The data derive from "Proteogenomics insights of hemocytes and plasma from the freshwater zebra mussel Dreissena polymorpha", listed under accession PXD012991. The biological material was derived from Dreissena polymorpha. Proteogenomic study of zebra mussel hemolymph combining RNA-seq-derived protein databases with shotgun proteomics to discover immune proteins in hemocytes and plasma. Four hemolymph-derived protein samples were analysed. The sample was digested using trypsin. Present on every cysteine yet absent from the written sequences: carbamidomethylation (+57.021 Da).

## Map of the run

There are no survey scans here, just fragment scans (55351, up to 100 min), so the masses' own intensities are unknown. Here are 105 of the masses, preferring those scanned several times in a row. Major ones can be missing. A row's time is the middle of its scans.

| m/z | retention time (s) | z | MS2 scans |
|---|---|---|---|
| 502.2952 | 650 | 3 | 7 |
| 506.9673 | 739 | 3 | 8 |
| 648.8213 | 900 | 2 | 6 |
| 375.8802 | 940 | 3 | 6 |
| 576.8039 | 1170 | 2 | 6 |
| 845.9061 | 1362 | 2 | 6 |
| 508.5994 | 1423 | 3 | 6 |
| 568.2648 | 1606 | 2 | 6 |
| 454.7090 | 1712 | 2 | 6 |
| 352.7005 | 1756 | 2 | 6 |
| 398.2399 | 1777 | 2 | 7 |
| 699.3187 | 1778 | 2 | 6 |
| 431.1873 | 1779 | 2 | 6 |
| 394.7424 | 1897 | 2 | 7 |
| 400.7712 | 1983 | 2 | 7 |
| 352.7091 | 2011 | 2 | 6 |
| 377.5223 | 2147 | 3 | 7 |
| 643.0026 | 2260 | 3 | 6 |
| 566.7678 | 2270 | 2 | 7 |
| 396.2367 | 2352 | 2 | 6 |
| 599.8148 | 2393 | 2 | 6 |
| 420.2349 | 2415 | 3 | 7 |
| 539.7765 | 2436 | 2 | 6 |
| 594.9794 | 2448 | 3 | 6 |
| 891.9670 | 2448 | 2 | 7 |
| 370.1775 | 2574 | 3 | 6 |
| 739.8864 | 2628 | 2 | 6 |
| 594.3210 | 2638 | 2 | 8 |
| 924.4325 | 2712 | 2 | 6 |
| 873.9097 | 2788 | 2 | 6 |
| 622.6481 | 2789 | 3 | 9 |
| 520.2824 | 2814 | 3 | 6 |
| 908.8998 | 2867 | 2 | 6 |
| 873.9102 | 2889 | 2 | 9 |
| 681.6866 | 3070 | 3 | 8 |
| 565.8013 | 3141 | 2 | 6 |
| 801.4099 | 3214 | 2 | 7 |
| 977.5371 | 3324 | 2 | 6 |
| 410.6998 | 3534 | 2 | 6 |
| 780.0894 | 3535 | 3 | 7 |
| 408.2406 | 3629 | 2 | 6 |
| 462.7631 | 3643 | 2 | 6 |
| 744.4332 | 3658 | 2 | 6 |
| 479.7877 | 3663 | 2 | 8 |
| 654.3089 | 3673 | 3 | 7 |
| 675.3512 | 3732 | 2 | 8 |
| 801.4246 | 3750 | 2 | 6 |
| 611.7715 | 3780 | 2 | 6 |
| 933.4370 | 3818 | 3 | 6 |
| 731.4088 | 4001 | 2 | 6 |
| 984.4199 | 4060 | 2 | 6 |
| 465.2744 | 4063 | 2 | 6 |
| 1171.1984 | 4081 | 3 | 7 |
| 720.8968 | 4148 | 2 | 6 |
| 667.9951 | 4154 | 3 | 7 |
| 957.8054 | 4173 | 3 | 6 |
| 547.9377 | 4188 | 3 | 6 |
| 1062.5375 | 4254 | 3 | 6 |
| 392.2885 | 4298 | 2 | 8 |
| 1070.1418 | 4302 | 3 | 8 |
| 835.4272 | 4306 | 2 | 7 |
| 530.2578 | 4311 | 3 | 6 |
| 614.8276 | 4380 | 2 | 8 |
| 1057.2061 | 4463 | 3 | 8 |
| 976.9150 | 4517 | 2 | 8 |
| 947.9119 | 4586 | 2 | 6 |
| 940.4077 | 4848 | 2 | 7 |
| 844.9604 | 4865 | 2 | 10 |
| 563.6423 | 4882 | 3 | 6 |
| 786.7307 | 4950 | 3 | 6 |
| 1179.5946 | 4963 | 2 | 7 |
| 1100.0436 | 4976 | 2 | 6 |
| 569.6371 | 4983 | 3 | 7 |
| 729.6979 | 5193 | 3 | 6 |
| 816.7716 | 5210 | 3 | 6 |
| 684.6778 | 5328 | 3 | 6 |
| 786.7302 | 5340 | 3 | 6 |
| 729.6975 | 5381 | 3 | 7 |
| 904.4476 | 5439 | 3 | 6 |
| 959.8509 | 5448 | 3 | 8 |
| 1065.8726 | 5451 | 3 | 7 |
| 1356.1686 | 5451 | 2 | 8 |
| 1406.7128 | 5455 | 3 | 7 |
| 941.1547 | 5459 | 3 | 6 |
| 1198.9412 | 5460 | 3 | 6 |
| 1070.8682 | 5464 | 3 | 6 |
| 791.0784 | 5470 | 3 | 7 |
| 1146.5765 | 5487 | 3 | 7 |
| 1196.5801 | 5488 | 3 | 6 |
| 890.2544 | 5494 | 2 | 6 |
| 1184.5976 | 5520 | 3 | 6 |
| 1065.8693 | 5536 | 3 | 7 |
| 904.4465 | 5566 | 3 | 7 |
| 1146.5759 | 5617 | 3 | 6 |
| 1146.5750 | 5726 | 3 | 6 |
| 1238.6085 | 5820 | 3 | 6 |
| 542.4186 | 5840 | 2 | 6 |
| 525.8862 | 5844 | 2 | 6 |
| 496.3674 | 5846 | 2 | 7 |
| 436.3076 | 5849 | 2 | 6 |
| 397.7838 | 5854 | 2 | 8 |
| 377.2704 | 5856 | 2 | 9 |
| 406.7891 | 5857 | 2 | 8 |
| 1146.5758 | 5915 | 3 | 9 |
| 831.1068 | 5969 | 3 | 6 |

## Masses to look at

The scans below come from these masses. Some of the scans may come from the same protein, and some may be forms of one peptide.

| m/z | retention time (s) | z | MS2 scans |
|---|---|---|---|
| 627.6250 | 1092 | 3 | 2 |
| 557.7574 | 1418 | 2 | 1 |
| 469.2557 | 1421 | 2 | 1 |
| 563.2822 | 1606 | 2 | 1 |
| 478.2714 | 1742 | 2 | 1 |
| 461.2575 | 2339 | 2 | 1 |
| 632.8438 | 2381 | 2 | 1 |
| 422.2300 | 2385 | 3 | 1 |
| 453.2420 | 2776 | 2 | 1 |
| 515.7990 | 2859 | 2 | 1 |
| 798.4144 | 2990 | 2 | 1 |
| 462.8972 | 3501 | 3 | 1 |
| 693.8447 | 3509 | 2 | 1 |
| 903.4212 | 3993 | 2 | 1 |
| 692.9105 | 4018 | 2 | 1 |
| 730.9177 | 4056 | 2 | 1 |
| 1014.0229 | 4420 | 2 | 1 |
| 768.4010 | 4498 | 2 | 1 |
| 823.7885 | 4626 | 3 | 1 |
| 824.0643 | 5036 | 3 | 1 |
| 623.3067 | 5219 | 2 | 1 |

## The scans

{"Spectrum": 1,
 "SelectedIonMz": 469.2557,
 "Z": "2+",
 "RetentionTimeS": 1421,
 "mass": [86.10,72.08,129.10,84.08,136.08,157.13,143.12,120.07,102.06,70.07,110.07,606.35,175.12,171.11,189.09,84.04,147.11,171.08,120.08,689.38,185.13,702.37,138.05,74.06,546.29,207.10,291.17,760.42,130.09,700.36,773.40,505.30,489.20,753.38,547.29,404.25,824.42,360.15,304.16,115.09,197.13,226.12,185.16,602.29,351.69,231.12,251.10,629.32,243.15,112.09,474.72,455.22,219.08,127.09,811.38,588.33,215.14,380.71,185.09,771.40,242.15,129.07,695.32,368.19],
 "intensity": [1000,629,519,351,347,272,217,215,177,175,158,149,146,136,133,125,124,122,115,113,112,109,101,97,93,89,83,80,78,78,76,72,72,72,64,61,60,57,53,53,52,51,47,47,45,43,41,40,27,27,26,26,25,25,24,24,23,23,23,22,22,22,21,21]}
Ion assignments: {"86.10": "immonium L/I", "129.10": "y1-H2O", "84.08": "immonium K-NH3", "157.13": "a2", "606.35": "y6", "147.11": "y1", "689.38": "y7-CH4SO", "185.13": "b2", "74.06": "immonium T", "291.17": "y3", "760.42": "y8-CH4SO", "130.09": "y1-NH3", "505.30": "y5", "753.38": "y7", "404.25": "y4", "824.42": "y8", "588.33": "y6-H2O", "368.19": "y7-H2O++"}
ID: LAM(+15.99)TTLGSK (0.99)

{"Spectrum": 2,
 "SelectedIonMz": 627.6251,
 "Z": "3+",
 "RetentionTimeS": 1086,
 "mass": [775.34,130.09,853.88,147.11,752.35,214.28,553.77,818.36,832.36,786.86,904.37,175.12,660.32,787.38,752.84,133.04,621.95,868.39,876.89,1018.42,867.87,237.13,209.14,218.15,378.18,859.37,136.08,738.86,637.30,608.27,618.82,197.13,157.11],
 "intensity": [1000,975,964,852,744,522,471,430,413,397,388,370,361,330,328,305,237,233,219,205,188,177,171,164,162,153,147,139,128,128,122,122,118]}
Ion assignments: {"775.34": "b6", "130.09": "y1-NH3", "853.88": "y14-H2O++", "147.11": "y1", "752.35": "b12++", "553.77": "y9++", "832.36": "b13++", "904.37": "b7", "660.32": "b5", "133.04": "immonium C(cam)", "621.95": "precursor-NH3+++", "1018.42": "b8", "867.87": "b14++", "218.15": "y2", "378.18": "y3", "859.37": "b14-NH3++", "637.30": "b10++", "608.27": "y5"}
ID: RLTCEDENVRTECAK (0.99)

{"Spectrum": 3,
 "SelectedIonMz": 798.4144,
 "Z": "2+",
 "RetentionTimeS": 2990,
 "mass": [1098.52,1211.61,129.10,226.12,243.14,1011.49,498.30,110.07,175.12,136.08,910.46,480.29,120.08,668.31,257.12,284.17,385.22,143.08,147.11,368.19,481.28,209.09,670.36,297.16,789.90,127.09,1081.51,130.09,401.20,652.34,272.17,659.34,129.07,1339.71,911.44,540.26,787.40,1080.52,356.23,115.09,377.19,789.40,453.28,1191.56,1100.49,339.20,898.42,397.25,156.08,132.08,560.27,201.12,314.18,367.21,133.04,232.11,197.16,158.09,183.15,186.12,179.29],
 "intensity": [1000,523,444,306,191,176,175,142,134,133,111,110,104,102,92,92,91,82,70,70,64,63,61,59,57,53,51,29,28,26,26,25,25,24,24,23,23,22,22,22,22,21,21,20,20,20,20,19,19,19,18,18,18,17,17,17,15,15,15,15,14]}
Ion assignments: {"1098.52": "y9", "1211.61": "y10", "243.14": "int. NK", "1011.49": "y8", "498.30": "b5", "175.12": "y1", "136.08": "immonium Y", "910.46": "y7", "480.29": "b5-H2O", "668.31": "y5", "257.12": "b3", "385.22": "b4", "143.08": "b2", "368.19": "b4-NH3", "481.28": "b5-NH3", "670.36": "y11++", "789.90": "precursor-NH3++", "1081.51": "y9-NH3", "1339.71": "y11", "540.26": "y4", "1080.52": "y9-H2O", "356.23": "int. NKI", "115.09": "a2", "377.19": "y3", "789.40": "precursor-H2O++", "201.12": "int. IS", "314.18": "int. ANK", "367.21": "b4-H2O", "158.09": "y1-NH3"}
ID: AANKISTLEQYAMR (0.99)

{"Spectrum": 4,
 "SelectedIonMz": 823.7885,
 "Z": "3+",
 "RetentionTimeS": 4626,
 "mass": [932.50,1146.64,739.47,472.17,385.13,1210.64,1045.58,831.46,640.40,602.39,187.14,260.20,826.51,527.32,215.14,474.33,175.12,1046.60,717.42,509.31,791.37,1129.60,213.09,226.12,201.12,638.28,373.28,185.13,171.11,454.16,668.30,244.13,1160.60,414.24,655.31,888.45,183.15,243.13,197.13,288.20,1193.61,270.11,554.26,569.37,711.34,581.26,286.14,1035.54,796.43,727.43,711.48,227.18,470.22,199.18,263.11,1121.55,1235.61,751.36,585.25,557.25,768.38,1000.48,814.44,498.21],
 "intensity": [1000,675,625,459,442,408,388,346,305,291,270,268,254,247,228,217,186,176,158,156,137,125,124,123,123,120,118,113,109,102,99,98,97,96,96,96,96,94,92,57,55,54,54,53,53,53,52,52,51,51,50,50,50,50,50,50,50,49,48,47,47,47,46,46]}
Ion assignments: {"932.50": "y9", "1146.64": "y11", "739.47": "b7", "385.13": "int. PDGD", "1210.64": "b12", "1045.58": "y10", "831.46": "y8", "640.40": "b6", "602.39": "y6", "187.14": "y3++", "260.20": "y2", "826.51": "b8", "527.32": "b5", "215.14": "int. IT", "474.33": "y4", "717.42": "y7", "509.31": "b5-H2O", "213.09": "int. PD", "373.28": "y3", "171.11": "b2", "244.13": "int. DK", "414.24": "b4", "197.13": "int. IT-H2O", "1193.61": "b12-NH3", "270.11": "int. PDG", "286.14": "b3", "711.48": "a7", "227.18": "int. LL", "199.18": "int. LL-CO", "814.44": "y8-NH3"}
ID: GLDKLLVSPDGDITITNDGATILK (0.99)

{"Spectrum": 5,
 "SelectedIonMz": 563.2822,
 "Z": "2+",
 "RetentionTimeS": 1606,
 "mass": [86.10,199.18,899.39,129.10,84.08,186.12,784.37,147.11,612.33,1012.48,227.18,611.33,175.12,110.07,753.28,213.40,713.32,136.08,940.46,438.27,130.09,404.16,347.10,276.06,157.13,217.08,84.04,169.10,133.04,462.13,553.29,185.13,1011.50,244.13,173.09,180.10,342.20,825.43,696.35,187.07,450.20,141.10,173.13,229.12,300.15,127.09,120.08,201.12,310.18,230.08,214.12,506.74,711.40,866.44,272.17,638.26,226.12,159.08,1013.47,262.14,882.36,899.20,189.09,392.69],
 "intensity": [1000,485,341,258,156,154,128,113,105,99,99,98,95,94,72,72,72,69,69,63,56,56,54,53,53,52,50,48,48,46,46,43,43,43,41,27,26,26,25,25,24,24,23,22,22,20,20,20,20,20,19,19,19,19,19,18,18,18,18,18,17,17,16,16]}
Ion assignments: {"86.10": "immonium L/I", "199.18": "a2", "899.39": "y7", "129.10": "y1-H2O", "84.08": "immonium K-NH3", "784.37": "y6", "147.11": "y1", "1012.48": "y8", "227.18": "b2", "713.32": "y5", "136.08": "immonium Y", "438.27": "y3", "130.09": "y1-NH3", "404.16": "int. CDK", "347.10": "int. DAC", "276.06": "int. CD", "133.04": "immonium C(cam)", "462.13": "int. DACD", "553.29": "y4", "244.13": "int. DK", "342.20": "b3", "187.07": "int. DA", "450.20": "y7++", "229.12": "int. LD", "300.15": "int. LDA", "201.12": "int. LD-CO", "310.18": "y2", "506.74": "y8++", "159.08": "int. DA-CO", "882.36": "y7-NH3", "392.69": "y6++"}
ID: LLDACDKYK (0.99)

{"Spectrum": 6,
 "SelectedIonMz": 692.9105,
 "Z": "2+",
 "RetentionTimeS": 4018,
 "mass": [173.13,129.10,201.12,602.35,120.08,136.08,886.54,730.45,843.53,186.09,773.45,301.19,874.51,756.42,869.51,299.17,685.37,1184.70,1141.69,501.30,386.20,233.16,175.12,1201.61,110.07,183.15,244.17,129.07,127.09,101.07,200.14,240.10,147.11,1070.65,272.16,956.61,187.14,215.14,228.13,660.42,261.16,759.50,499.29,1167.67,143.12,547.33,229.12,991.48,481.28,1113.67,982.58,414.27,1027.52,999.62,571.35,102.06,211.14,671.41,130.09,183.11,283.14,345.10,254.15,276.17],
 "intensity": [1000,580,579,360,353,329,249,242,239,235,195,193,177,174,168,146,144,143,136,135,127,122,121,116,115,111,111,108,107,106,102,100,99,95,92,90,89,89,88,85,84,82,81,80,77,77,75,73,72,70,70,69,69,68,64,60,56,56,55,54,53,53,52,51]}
Ion assignments: {"173.13": "a2", "129.10": "y1-H2O", "201.12": "b2", "602.35": "y6", "886.54": "y8", "186.09": "int. AN", "773.45": "y7", "301.19": "y3", "756.42": "y7-NH3", "869.51": "y8-NH3", "299.17": "int. ANL", "1184.70": "y11", "501.30": "y5", "386.20": "b4", "244.17": "y2", "200.14": "int. NL-CO", "147.11": "y1", "272.16": "b3", "228.13": "int. NL", "499.29": "b5", "1167.67": "y11-NH3", "481.28": "b5-H2O", "414.27": "y4", "999.62": "y9", "130.09": "y1-NH3", "183.11": "b2-H2O", "254.15": "b3-H2O"}
ID: TVANLLK(+43.01)TSLGPK (0.90)

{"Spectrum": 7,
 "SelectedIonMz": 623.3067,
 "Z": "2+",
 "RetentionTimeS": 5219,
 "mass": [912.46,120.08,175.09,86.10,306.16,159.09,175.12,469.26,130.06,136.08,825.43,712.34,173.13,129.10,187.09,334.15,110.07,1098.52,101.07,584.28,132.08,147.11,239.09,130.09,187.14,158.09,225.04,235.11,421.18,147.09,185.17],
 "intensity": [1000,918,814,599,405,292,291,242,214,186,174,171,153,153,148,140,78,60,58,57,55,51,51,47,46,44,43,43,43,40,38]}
Ion assignments: {"912.46": "y7", "120.08": "immonium F", "86.10": "immonium L/I", "306.16": "a2", "159.09": "immonium W", "175.12": "y1", "469.26": "y3", "825.43": "y6", "712.34": "y5", "334.15": "b2", "1098.52": "y8", "101.07": "immonium Q", "584.28": "y4", "158.09": "y1-NH3"}
ID: FWSLQDFFR (0.99)

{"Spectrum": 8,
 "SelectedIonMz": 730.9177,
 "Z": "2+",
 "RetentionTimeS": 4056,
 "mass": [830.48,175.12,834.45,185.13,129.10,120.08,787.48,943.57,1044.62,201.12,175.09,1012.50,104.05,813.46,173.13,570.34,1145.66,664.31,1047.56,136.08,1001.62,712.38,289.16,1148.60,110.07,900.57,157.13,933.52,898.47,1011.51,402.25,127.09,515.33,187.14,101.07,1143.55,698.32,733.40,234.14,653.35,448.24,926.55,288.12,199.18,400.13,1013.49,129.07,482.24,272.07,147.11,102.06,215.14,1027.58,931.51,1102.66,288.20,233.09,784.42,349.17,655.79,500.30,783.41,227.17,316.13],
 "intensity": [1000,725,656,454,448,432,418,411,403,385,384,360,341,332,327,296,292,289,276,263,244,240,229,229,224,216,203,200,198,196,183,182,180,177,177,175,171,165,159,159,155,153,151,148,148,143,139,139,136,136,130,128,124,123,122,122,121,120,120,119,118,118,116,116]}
Ion assignments: {"830.48": "y7", "175.12": "y1", "185.13": "b2", "943.57": "y8", "1044.62": "y9", "104.05": "immonium M", "813.46": "y7-NH3", "1145.66": "y10", "289.16": "y2", "157.13": "a2", "402.25": "y3", "515.33": "y4", "926.55": "y8-NH3", "1027.58": "y9-NH3"}
ID: LAMTTLGSK(+43.01)IINR (0.90)

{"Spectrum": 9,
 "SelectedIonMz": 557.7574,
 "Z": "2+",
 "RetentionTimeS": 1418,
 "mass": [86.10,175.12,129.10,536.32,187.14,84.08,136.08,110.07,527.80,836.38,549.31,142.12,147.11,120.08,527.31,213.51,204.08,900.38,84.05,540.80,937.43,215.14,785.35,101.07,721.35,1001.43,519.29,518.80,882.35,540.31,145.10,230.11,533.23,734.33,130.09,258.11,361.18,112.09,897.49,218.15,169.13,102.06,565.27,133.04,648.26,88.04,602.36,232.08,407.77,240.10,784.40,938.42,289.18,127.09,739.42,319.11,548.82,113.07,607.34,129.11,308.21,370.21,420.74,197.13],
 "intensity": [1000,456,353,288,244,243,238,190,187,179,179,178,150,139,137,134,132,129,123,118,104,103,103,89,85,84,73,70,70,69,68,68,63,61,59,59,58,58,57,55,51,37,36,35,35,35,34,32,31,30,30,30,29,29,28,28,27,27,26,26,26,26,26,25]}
Ion assignments: {"86.10": "immonium L/I", "129.10": "y1-H2O", "187.14": "a2", "84.08": "immonium K-NH3", "136.08": "immonium Y", "836.38": "y8-CH4SO", "147.11": "y1", "900.38": "y8", "84.05": "immonium E-H2O", "215.14": "b2", "785.35": "y7", "721.35": "y7-CH4SO", "1001.43": "y9", "882.35": "y8-H2O", "130.09": "y1-NH3", "218.15": "y2", "102.06": "immonium E", "565.27": "y5", "88.04": "immonium D", "289.18": "y3", "197.13": "b2-H2O"}
ID: ITDGYEM(+15.99)AAK (0.99)

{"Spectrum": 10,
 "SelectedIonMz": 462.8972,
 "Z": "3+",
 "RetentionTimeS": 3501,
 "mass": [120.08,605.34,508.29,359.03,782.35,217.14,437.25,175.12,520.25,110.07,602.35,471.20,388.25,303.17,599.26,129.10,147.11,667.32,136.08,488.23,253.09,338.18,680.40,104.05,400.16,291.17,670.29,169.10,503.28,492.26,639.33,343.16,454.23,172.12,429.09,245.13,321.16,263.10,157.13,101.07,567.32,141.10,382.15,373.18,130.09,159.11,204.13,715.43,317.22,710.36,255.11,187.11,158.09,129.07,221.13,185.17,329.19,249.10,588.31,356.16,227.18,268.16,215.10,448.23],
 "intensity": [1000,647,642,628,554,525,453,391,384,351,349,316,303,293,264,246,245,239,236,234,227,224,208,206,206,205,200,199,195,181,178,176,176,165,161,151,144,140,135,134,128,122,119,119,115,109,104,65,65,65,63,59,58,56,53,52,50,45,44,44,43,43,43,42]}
Ion assignments: {"120.08": "immonium F", "605.34": "y5", "508.29": "y4", "782.35": "b6", "437.25": "y3", "175.12": "y1", "520.25": "b4", "303.17": "y5++", "667.32": "b5", "136.08": "immonium Y", "338.18": "y2", "169.10": "int. PA", "492.26": "a4", "639.33": "a5", "321.16": "y2-NH3", "263.10": "int. FD", "141.10": "int. PA-CO", "373.18": "b3", "255.11": "b2-NH3", "158.09": "y1-NH3", "588.31": "y5-NH3", "356.16": "b3-NH3", "268.16": "int. PAV"}
ID: DRTFFDPAVYR (0.99)

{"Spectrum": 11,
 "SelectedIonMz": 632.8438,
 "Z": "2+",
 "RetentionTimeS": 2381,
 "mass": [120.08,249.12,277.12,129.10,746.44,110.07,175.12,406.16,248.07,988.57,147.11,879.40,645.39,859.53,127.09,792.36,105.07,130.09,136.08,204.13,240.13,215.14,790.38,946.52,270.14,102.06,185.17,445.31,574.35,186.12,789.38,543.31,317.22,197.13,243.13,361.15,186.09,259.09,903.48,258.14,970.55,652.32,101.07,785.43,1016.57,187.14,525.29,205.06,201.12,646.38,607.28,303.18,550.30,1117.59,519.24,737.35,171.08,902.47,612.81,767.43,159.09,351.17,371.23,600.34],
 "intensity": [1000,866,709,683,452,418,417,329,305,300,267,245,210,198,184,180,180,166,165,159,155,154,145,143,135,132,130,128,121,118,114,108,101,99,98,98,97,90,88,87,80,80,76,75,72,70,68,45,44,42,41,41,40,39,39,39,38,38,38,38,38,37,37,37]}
Ion assignments: {"120.08": "immonium F", "249.12": "a2", "277.12": "b2", "129.10": "y1-H2O", "746.44": "y7", "406.16": "b3", "988.57": "y9", "147.11": "y1", "645.39": "y6", "859.53": "y8", "130.09": "y1-NH3", "204.13": "y2", "240.13": "int. EK-H2O", "215.14": "int. LT", "102.06": "immonium E", "445.31": "y4", "574.35": "y5", "186.12": "y2-H2O", "317.22": "y3", "197.13": "int. LT-H2O", "243.13": "int. EL", "259.09": "int. EE", "258.14": "int. EK", "970.55": "y9-H2O", "187.14": "int. LT-CO", "550.30": "y10-H2O++", "519.24": "b4", "371.23": "int. EKL"}
ID: FEELTAEKLGK (0.99)

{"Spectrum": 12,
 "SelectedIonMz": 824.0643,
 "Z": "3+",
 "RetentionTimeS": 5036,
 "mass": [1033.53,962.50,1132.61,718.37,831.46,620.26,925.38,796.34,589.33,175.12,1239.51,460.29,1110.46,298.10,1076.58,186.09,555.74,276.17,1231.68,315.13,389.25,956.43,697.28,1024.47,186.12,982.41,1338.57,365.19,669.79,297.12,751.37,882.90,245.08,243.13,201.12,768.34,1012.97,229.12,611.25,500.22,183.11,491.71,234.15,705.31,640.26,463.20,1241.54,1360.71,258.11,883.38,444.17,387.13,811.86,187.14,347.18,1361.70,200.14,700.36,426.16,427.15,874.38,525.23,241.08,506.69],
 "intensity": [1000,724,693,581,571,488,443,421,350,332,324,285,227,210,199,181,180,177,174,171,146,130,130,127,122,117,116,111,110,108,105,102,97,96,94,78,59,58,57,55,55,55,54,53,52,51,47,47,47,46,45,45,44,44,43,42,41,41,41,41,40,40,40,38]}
Ion assignments: {"1033.53": "y9", "962.50": "y8", "1132.61": "y10", "718.37": "y6", "831.46": "y7", "620.26": "b11++", "925.38": "b8", "796.34": "b7", "589.33": "y5", "175.12": "y1", "1239.51": "b11", "460.29": "y4", "1110.46": "b10", "186.09": "int. GQ", "555.74": "b10++", "276.17": "y2", "1231.68": "y11", "315.13": "int. EGQ", "389.25": "y3", "697.28": "b6", "186.12": "y3-H2O++", "982.41": "b9", "1338.57": "b12", "365.19": "b3", "669.79": "b12++", "297.12": "int. EGQ-H2O", "243.13": "int. LE", "201.12": "int. VE-CO", "229.12": "int. VE", "611.25": "b11-H2O++", "491.71": "b9++", "640.26": "b5", "463.20": "b8++", "1360.71": "y12", "258.11": "int. QE", "444.17": "int. EGQE", "347.18": "b3-H2O", "200.14": "a2", "700.36": "y6-H2O", "525.23": "b4"}
ID: NLHCDGVEGQEVVAMLEEAITR (0.99)

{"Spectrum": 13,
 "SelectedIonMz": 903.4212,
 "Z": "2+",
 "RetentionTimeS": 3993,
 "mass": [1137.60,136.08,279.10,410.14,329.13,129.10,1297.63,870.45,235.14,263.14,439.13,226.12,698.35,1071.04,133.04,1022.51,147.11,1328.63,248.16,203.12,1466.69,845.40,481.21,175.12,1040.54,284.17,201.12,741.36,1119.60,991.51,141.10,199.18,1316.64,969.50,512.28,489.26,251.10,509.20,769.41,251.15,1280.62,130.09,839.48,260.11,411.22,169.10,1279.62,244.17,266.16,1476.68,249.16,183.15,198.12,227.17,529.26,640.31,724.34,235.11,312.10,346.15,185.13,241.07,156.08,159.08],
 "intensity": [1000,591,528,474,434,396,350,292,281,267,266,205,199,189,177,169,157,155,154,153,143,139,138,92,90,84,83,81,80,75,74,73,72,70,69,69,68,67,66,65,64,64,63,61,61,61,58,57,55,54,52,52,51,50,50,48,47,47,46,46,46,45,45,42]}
Ion assignments: {"1137.60": "y10", "136.08": "immonium Y", "279.10": "b2", "410.14": "b3", "329.13": "int. CPA", "129.10": "y1-H2O", "1297.63": "y11", "870.45": "y7", "698.35": "y5", "133.04": "immonium C(cam)", "147.11": "y1", "481.21": "a4", "1040.54": "y9", "284.17": "y2", "201.12": "int. VT", "1119.60": "y10-H2O", "141.10": "int. PA-CO", "969.50": "y8", "512.28": "y4", "251.10": "a2", "509.20": "b4", "769.41": "y6", "251.15": "int. LH", "1280.62": "y11-NH3", "130.09": "y1-NH3", "260.11": "int. VC", "169.10": "int. PA", "1279.62": "y11-H2O", "266.16": "y2-H2O", "640.31": "y11-H2O++"}
ID: YDMVCPAVTAWDLHK (0.99)

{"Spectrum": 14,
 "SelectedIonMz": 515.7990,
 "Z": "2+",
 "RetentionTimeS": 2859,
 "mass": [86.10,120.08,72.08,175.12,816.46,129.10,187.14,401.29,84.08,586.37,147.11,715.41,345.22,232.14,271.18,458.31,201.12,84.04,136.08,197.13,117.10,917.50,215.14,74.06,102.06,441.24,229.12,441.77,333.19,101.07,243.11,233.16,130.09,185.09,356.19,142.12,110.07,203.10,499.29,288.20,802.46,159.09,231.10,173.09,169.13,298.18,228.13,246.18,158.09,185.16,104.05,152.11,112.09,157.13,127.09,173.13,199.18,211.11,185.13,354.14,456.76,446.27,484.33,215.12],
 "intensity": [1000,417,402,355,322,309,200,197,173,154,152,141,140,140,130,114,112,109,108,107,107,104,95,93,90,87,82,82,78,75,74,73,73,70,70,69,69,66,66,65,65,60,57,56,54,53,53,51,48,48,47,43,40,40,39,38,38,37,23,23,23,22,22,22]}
Ion assignments: {"86.10": "immonium L/I", "175.12": "y1", "816.46": "y7", "187.14": "a2", "586.37": "y5", "715.41": "y6", "345.22": "y3", "232.14": "y2", "458.31": "y4", "84.04": "immonium E-H2O", "197.13": "b2-H2O", "917.50": "y8", "215.14": "b2", "74.06": "immonium T", "102.06": "immonium E", "101.07": "immonium Q", "185.09": "int. TT-H2O", "203.10": "int. TT", "231.10": "int. TE", "298.18": "b3-H2O", "158.09": "y1-NH3", "112.09": "immonium R-NH3", "215.12": "y2-NH3"}
ID: LTTEQLIGR (0.99)

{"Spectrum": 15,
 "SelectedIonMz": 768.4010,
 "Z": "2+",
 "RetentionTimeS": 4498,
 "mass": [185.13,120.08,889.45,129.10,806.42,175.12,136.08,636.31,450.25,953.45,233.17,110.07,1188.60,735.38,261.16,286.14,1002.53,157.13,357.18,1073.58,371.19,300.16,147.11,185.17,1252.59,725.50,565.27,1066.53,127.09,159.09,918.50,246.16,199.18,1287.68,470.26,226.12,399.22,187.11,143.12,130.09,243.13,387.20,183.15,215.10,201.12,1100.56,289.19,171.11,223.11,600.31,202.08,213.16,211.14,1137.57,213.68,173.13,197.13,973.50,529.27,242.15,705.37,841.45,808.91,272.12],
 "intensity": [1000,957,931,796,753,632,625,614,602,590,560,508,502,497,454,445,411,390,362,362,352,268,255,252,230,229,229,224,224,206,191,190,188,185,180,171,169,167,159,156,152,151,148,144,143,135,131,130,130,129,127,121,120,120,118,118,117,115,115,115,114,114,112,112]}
Ion assignments: {"185.13": "b2", "120.08": "immonium F", "889.45": "y8-CH4SO", "806.42": "y7", "175.12": "y1", "636.31": "y5", "450.25": "y3", "953.45": "y8", "1188.60": "y11-CH4SO", "735.38": "y6", "286.14": "int. AVD", "1002.53": "y9-CH4SO", "157.13": "a2", "357.18": "int. AVDA", "1073.58": "y10-CH4SO", "300.16": "int. DAI", "1252.59": "y11", "565.27": "y4", "1066.53": "y9", "1287.68": "y12-CH4SO", "470.26": "b5", "399.22": "b4", "1137.57": "y10", "242.15": "int. AVA"}
ID: IAVDAIM(+15.99)AVADFQR (0.99)

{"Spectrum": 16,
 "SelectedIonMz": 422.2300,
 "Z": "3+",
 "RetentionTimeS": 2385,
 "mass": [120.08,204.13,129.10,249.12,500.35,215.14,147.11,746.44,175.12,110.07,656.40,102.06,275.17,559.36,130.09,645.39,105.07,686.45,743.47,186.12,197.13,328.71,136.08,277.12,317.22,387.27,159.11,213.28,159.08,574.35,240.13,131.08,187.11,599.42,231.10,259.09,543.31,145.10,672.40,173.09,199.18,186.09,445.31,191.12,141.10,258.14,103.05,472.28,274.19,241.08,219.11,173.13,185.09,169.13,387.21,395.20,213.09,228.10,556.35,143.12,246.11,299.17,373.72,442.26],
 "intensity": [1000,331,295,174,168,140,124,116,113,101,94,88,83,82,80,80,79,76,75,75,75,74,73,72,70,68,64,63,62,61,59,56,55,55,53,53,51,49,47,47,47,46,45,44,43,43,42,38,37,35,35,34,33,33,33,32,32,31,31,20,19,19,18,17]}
The same neutral mass as scan 11, at another charge and at about the same time. Shared peaks include that scan's b2, y1, y2, y3, y4, y5, y6 and y7.
Ion assignments: {"120.08": "immonium F", "204.13": "y2", "129.10": "y1-H2O", "249.12": "a2", "215.14": "int. LT", "147.11": "y1", "746.44": "y7", "102.06": "immonium E", "130.09": "y1-NH3", "645.39": "y6", "186.12": "y2-H2O", "197.13": "int. LT-H2O", "277.12": "b2", "317.22": "y3", "159.11": "y3++", "574.35": "y5", "240.13": "int. EK-H2O", "187.11": "y2-NH3", "231.10": "int. EE-CO", "259.09": "int. EE", "145.10": "int. TA-CO", "173.09": "int. TA", "445.31": "y4", "258.14": "int. EK", "241.08": "int. EE-H2O", "556.35": "y5-H2O", "373.72": "y7++", "442.26": "int. AEKL"}
ID: FEELTAEKLGK (0.99)
Likely co-fragmented peptide: TGSVILVR (2+, m/z 422.77): b2 159.08, y1 175.12, b3 246.11, y2 274.19, y3 387.27, y4 500.35, y5 599.42, y6 686.45

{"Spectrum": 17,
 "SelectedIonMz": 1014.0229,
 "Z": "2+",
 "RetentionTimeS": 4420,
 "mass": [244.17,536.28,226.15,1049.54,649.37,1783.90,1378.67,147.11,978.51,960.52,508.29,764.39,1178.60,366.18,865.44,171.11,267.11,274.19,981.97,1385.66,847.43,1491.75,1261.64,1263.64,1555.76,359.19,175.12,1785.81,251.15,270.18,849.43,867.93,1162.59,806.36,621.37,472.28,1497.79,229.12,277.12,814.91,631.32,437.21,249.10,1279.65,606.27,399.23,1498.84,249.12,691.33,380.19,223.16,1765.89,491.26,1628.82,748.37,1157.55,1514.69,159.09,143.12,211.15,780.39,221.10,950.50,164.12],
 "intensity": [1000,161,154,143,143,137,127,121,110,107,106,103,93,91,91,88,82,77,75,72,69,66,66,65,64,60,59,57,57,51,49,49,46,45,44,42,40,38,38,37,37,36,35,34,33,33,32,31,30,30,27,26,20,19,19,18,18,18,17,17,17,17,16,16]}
Ion assignments: {"244.17": "y2", "536.28": "b5", "226.15": "y2-H2O", "649.37": "b6", "1783.90": "b16", "1378.67": "y12", "147.11": "y1", "978.51": "b9", "960.52": "b9-H2O", "508.29": "a5", "764.39": "b7", "1178.60": "b11", "366.18": "int. VEH", "865.44": "b8", "171.11": "b2", "267.11": "int. EH", "847.43": "b8-H2O", "1491.75": "y13", "1261.64": "b12-H2O", "1263.64": "y11", "1555.76": "b14", "359.19": "y3", "251.15": "int. HL", "270.18": "b3", "849.43": "y7", "1162.59": "y10", "621.37": "a6", "472.28": "y4", "229.12": "int. VE", "277.12": "int. FE", "814.91": "y14++", "631.32": "b12-H2O++", "437.21": "int. AVEH", "249.10": "int. EH-H2O", "1279.65": "b12", "399.23": "b4", "249.12": "int. TF", "380.19": "int. EHL", "223.16": "int. HL-CO", "1628.82": "y14", "748.37": "y6", "143.12": "a2"}
ID: VAVEHLDTIAETFEIDPK (0.99)

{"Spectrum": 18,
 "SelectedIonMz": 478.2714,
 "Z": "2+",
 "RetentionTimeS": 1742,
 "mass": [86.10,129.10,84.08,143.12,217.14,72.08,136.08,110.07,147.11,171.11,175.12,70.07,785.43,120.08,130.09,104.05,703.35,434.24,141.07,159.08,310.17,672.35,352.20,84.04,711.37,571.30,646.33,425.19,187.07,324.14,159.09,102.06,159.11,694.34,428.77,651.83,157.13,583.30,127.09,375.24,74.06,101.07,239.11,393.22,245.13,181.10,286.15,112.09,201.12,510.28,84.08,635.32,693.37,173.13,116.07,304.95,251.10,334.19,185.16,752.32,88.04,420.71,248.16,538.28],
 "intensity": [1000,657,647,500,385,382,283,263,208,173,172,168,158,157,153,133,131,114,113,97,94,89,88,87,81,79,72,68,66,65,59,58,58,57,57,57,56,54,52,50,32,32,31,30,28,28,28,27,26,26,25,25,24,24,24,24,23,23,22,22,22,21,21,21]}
Ion assignments: {"86.10": "immonium L/I", "129.10": "y1-H2O", "84.08": "immonium K-NH3", "143.12": "a2", "72.08": "immonium V", "110.07": "immonium H", "147.11": "y1", "171.11": "b2", "785.43": "y6", "130.09": "y1-NH3", "434.24": "y3", "672.35": "y5", "352.20": "int. LTH", "571.30": "y4", "425.19": "int. THW", "324.14": "int. HW", "159.09": "immonium W", "74.06": "immonium T", "239.11": "int. TH", "393.22": "y6++", "286.15": "y4++", "334.19": "int. LTH-H2O", "248.16": "y2", "538.28": "int. LTHW"}
ID: AVLTHWTK (0.99)

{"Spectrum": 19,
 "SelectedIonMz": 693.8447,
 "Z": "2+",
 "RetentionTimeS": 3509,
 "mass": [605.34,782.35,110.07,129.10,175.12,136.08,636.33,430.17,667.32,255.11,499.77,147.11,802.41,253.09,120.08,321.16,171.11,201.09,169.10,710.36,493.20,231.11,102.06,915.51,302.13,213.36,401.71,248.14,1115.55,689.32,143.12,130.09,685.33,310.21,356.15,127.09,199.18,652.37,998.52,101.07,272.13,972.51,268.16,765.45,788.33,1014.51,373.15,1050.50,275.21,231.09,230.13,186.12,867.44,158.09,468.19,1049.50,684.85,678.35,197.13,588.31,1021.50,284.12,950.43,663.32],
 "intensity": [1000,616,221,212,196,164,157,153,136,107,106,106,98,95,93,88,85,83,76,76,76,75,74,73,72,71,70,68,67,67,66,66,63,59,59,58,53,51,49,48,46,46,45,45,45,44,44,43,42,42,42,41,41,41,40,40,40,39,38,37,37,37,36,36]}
Same neutral mass as scan 10, at another charge and at about the same time. The peaks in common include scan 10's b5, b6, y1 and y5.
Ion assignments: {"605.34": "y5", "782.35": "b6", "175.12": "y1", "136.08": "immonium Y", "636.33": "y10++", "667.32": "b5", "255.11": "b2-NH3", "120.08": "immonium F", "321.16": "y2-NH3", "171.11": "int. AV", "169.10": "int. PA", "1115.55": "y9", "143.12": "int. AV-CO", "685.33": "precursor-NH3++", "356.15": "b3-NH3", "272.13": "b2", "268.16": "int. PAV", "1014.51": "y8", "1050.50": "b9 M+1", "867.44": "y7", "158.09": "y1-NH3", "1049.50": "b9", "684.85": "precursor-H2O++", "588.31": "y5-NH3", "284.12": "int. DPA", "950.43": "b8"}
ID: DRTFFDPAVYR (0.99)

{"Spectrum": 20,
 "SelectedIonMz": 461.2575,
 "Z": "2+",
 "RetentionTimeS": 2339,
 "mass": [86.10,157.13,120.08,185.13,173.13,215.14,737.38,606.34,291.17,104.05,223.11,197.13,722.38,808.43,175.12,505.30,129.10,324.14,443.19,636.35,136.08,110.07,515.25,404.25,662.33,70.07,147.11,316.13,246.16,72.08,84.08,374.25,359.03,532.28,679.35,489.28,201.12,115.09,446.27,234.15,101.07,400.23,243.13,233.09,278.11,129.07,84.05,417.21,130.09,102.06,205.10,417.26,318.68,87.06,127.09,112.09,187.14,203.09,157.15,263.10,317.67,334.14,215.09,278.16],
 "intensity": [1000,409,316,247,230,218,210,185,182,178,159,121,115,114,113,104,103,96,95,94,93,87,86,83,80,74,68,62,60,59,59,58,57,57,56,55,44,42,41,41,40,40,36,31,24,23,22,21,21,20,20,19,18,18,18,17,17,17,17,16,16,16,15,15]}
Against scan 1, this peptide measures about 16.00 Da lighter. Recurring here: that scan's b2, y1, y3, y4, y5 and y6. Shifted by that mass: that scan's y7 to 737.38, y8 to 808.43.
Ion assignments: {"86.10": "immonium L/I", "157.13": "a2", "185.13": "b2", "215.14": "int. TL", "737.38": "y7", "606.34": "y6", "291.17": "y3", "104.05": "immonium M", "197.13": "int. TL-H2O", "808.43": "y8", "505.30": "y5", "129.10": "y1-H2O", "404.25": "y4", "147.11": "y1", "316.13": "int. MTT-H2O", "84.08": "immonium K-NH3", "234.15": "y2", "233.09": "int. MT", "130.09": "y1-NH3", "205.10": "int. MT-CO", "187.14": "int. TL-CO", "203.09": "int. AM", "334.14": "int. MTT", "215.09": "int. MT-H2O"}
ID: LAMTTLGSK (0.99)

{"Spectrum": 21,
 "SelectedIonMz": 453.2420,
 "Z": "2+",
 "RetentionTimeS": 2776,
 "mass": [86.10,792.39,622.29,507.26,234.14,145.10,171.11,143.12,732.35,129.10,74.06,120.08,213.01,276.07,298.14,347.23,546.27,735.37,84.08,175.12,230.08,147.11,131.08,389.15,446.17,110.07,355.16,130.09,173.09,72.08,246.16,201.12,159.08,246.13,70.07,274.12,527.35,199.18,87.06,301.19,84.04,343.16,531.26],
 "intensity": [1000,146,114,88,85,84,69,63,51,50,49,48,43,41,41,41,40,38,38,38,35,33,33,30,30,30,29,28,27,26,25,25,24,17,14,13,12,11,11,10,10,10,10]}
Ion assignments: {"86.10": "immonium L/I", "792.39": "y7", "622.29": "y5", "507.26": "y4", "234.14": "y2", "171.11": "b2", "143.12": "a2", "129.10": "y1-H2O", "276.07": "int. DC", "347.23": "y3", "735.37": "y6", "84.08": "immonium K-NH3", "147.11": "y1", "389.15": "int. IDC", "446.17": "int. GIDC", "130.09": "y1-NH3", "201.12": "int. LS", "246.13": "int. CL-CO", "274.12": "int. CL"}
ID: LGIDCLSK (0.99)

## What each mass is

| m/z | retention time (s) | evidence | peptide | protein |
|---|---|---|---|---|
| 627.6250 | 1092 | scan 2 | RLTCEDENVRTECAK | Proline iminopeptidase (A0A9D4HFD0) |
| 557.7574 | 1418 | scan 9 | ITDGYEM(+15.99)AAK | T-complex protein 1 subunit epsilon (A0A9D3YRZ6) |
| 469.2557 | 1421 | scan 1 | LAM(+15.99)TTLGSK | T-complex protein 1 subunit epsilon (A0A9D3YRZ6) |
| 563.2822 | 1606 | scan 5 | LLDACDKYK | Proline iminopeptidase (A0A9D4HFD0) |
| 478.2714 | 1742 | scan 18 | AVLTHWTK | Phosphotransferase (A0A9D3YWT8) |
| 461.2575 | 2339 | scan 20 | LAMTTLGSK | T-complex protein 1 subunit epsilon (A0A9D3YRZ6) |
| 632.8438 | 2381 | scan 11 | FEELTAEKLGK | T-complex protein 1 subunit epsilon (A0A9D3YRZ6) |
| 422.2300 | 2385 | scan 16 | FEELTAEKLGK | T-complex protein 1 subunit epsilon (A0A9D3YRZ6) |
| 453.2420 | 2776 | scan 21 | LGIDCLSK | T-complex protein 1 subunit epsilon (A0A9D3YRZ6) |
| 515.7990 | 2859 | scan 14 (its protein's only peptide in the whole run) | LTTEQLIGR | BPL/LPL catalytic domain-containing protein (A0A9D4CPL0) (rests on one peptide) |
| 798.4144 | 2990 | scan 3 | AANKISTLEQYAMR | T-complex protein 1 subunit epsilon (A0A9D3YRZ6) |
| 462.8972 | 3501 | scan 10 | DRTFFDPAVYR | Proline iminopeptidase (A0A9D4HFD0) |
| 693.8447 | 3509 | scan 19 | DRTFFDPAVYR | Proline iminopeptidase (A0A9D4HFD0) |
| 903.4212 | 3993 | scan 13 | YDMVCPAVTAWDLHK | Proline iminopeptidase (A0A9D4HFD0) |
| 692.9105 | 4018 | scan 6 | TVANLLK(+43.01)TSLGPK | T-complex protein 1 subunit epsilon (A0A9D3YRZ6) |
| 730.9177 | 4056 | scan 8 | LAMTTLGSK(+43.01)IINR | T-complex protein 1 subunit epsilon (A0A9D3YRZ6) |
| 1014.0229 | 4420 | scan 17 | VAVEHLDTIAETFEIDPK | T-complex protein 1 subunit epsilon (A0A9D3YRZ6) |
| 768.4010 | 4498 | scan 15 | IAVDAIM(+15.99)AVADFQR | T-complex protein 1 subunit epsilon (A0A9D3YRZ6) |
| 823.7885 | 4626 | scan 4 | GLDKLLVSPDGDITITNDGATILK | T-complex protein 1 subunit epsilon (A0A9D3YRZ6) |
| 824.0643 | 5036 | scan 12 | NLHCDGVEGQEVVAMLEEAITR | Phosphotransferase (A0A9D3YWT8) |
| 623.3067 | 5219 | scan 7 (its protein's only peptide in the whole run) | FWSLQDFFR | Death domain-containing protein (A0A9D3Y7S0) (rests on one peptide) |

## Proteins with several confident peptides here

- Scans 1, 3, 4, 6, 8, 9, 11, 15, 16, 17, 20 and 21: 10 peptides of T-complex protein 1 subunit epsilon (DPMN_078867, A0A9D3YRZ6). These scans cover residues 43-79, 133-160, 168-180, 188-201, 345-355, 436-449 and 489-496 of its 541 residues.
- Scans 2, 5, 10, 13 and 19: 4 peptides of Proline iminopeptidase (DPMN_057837, A0A9D4HFD0). These scans cover residues 82-92, 211-225, 295-309 and 335-343 of its 345 residues.
- Scans 12 and 18: 2 peptides of Phosphotransferase (DPMN_066705, A0A9D3YWT8). These scans cover residues 225-254 of its 573 residues.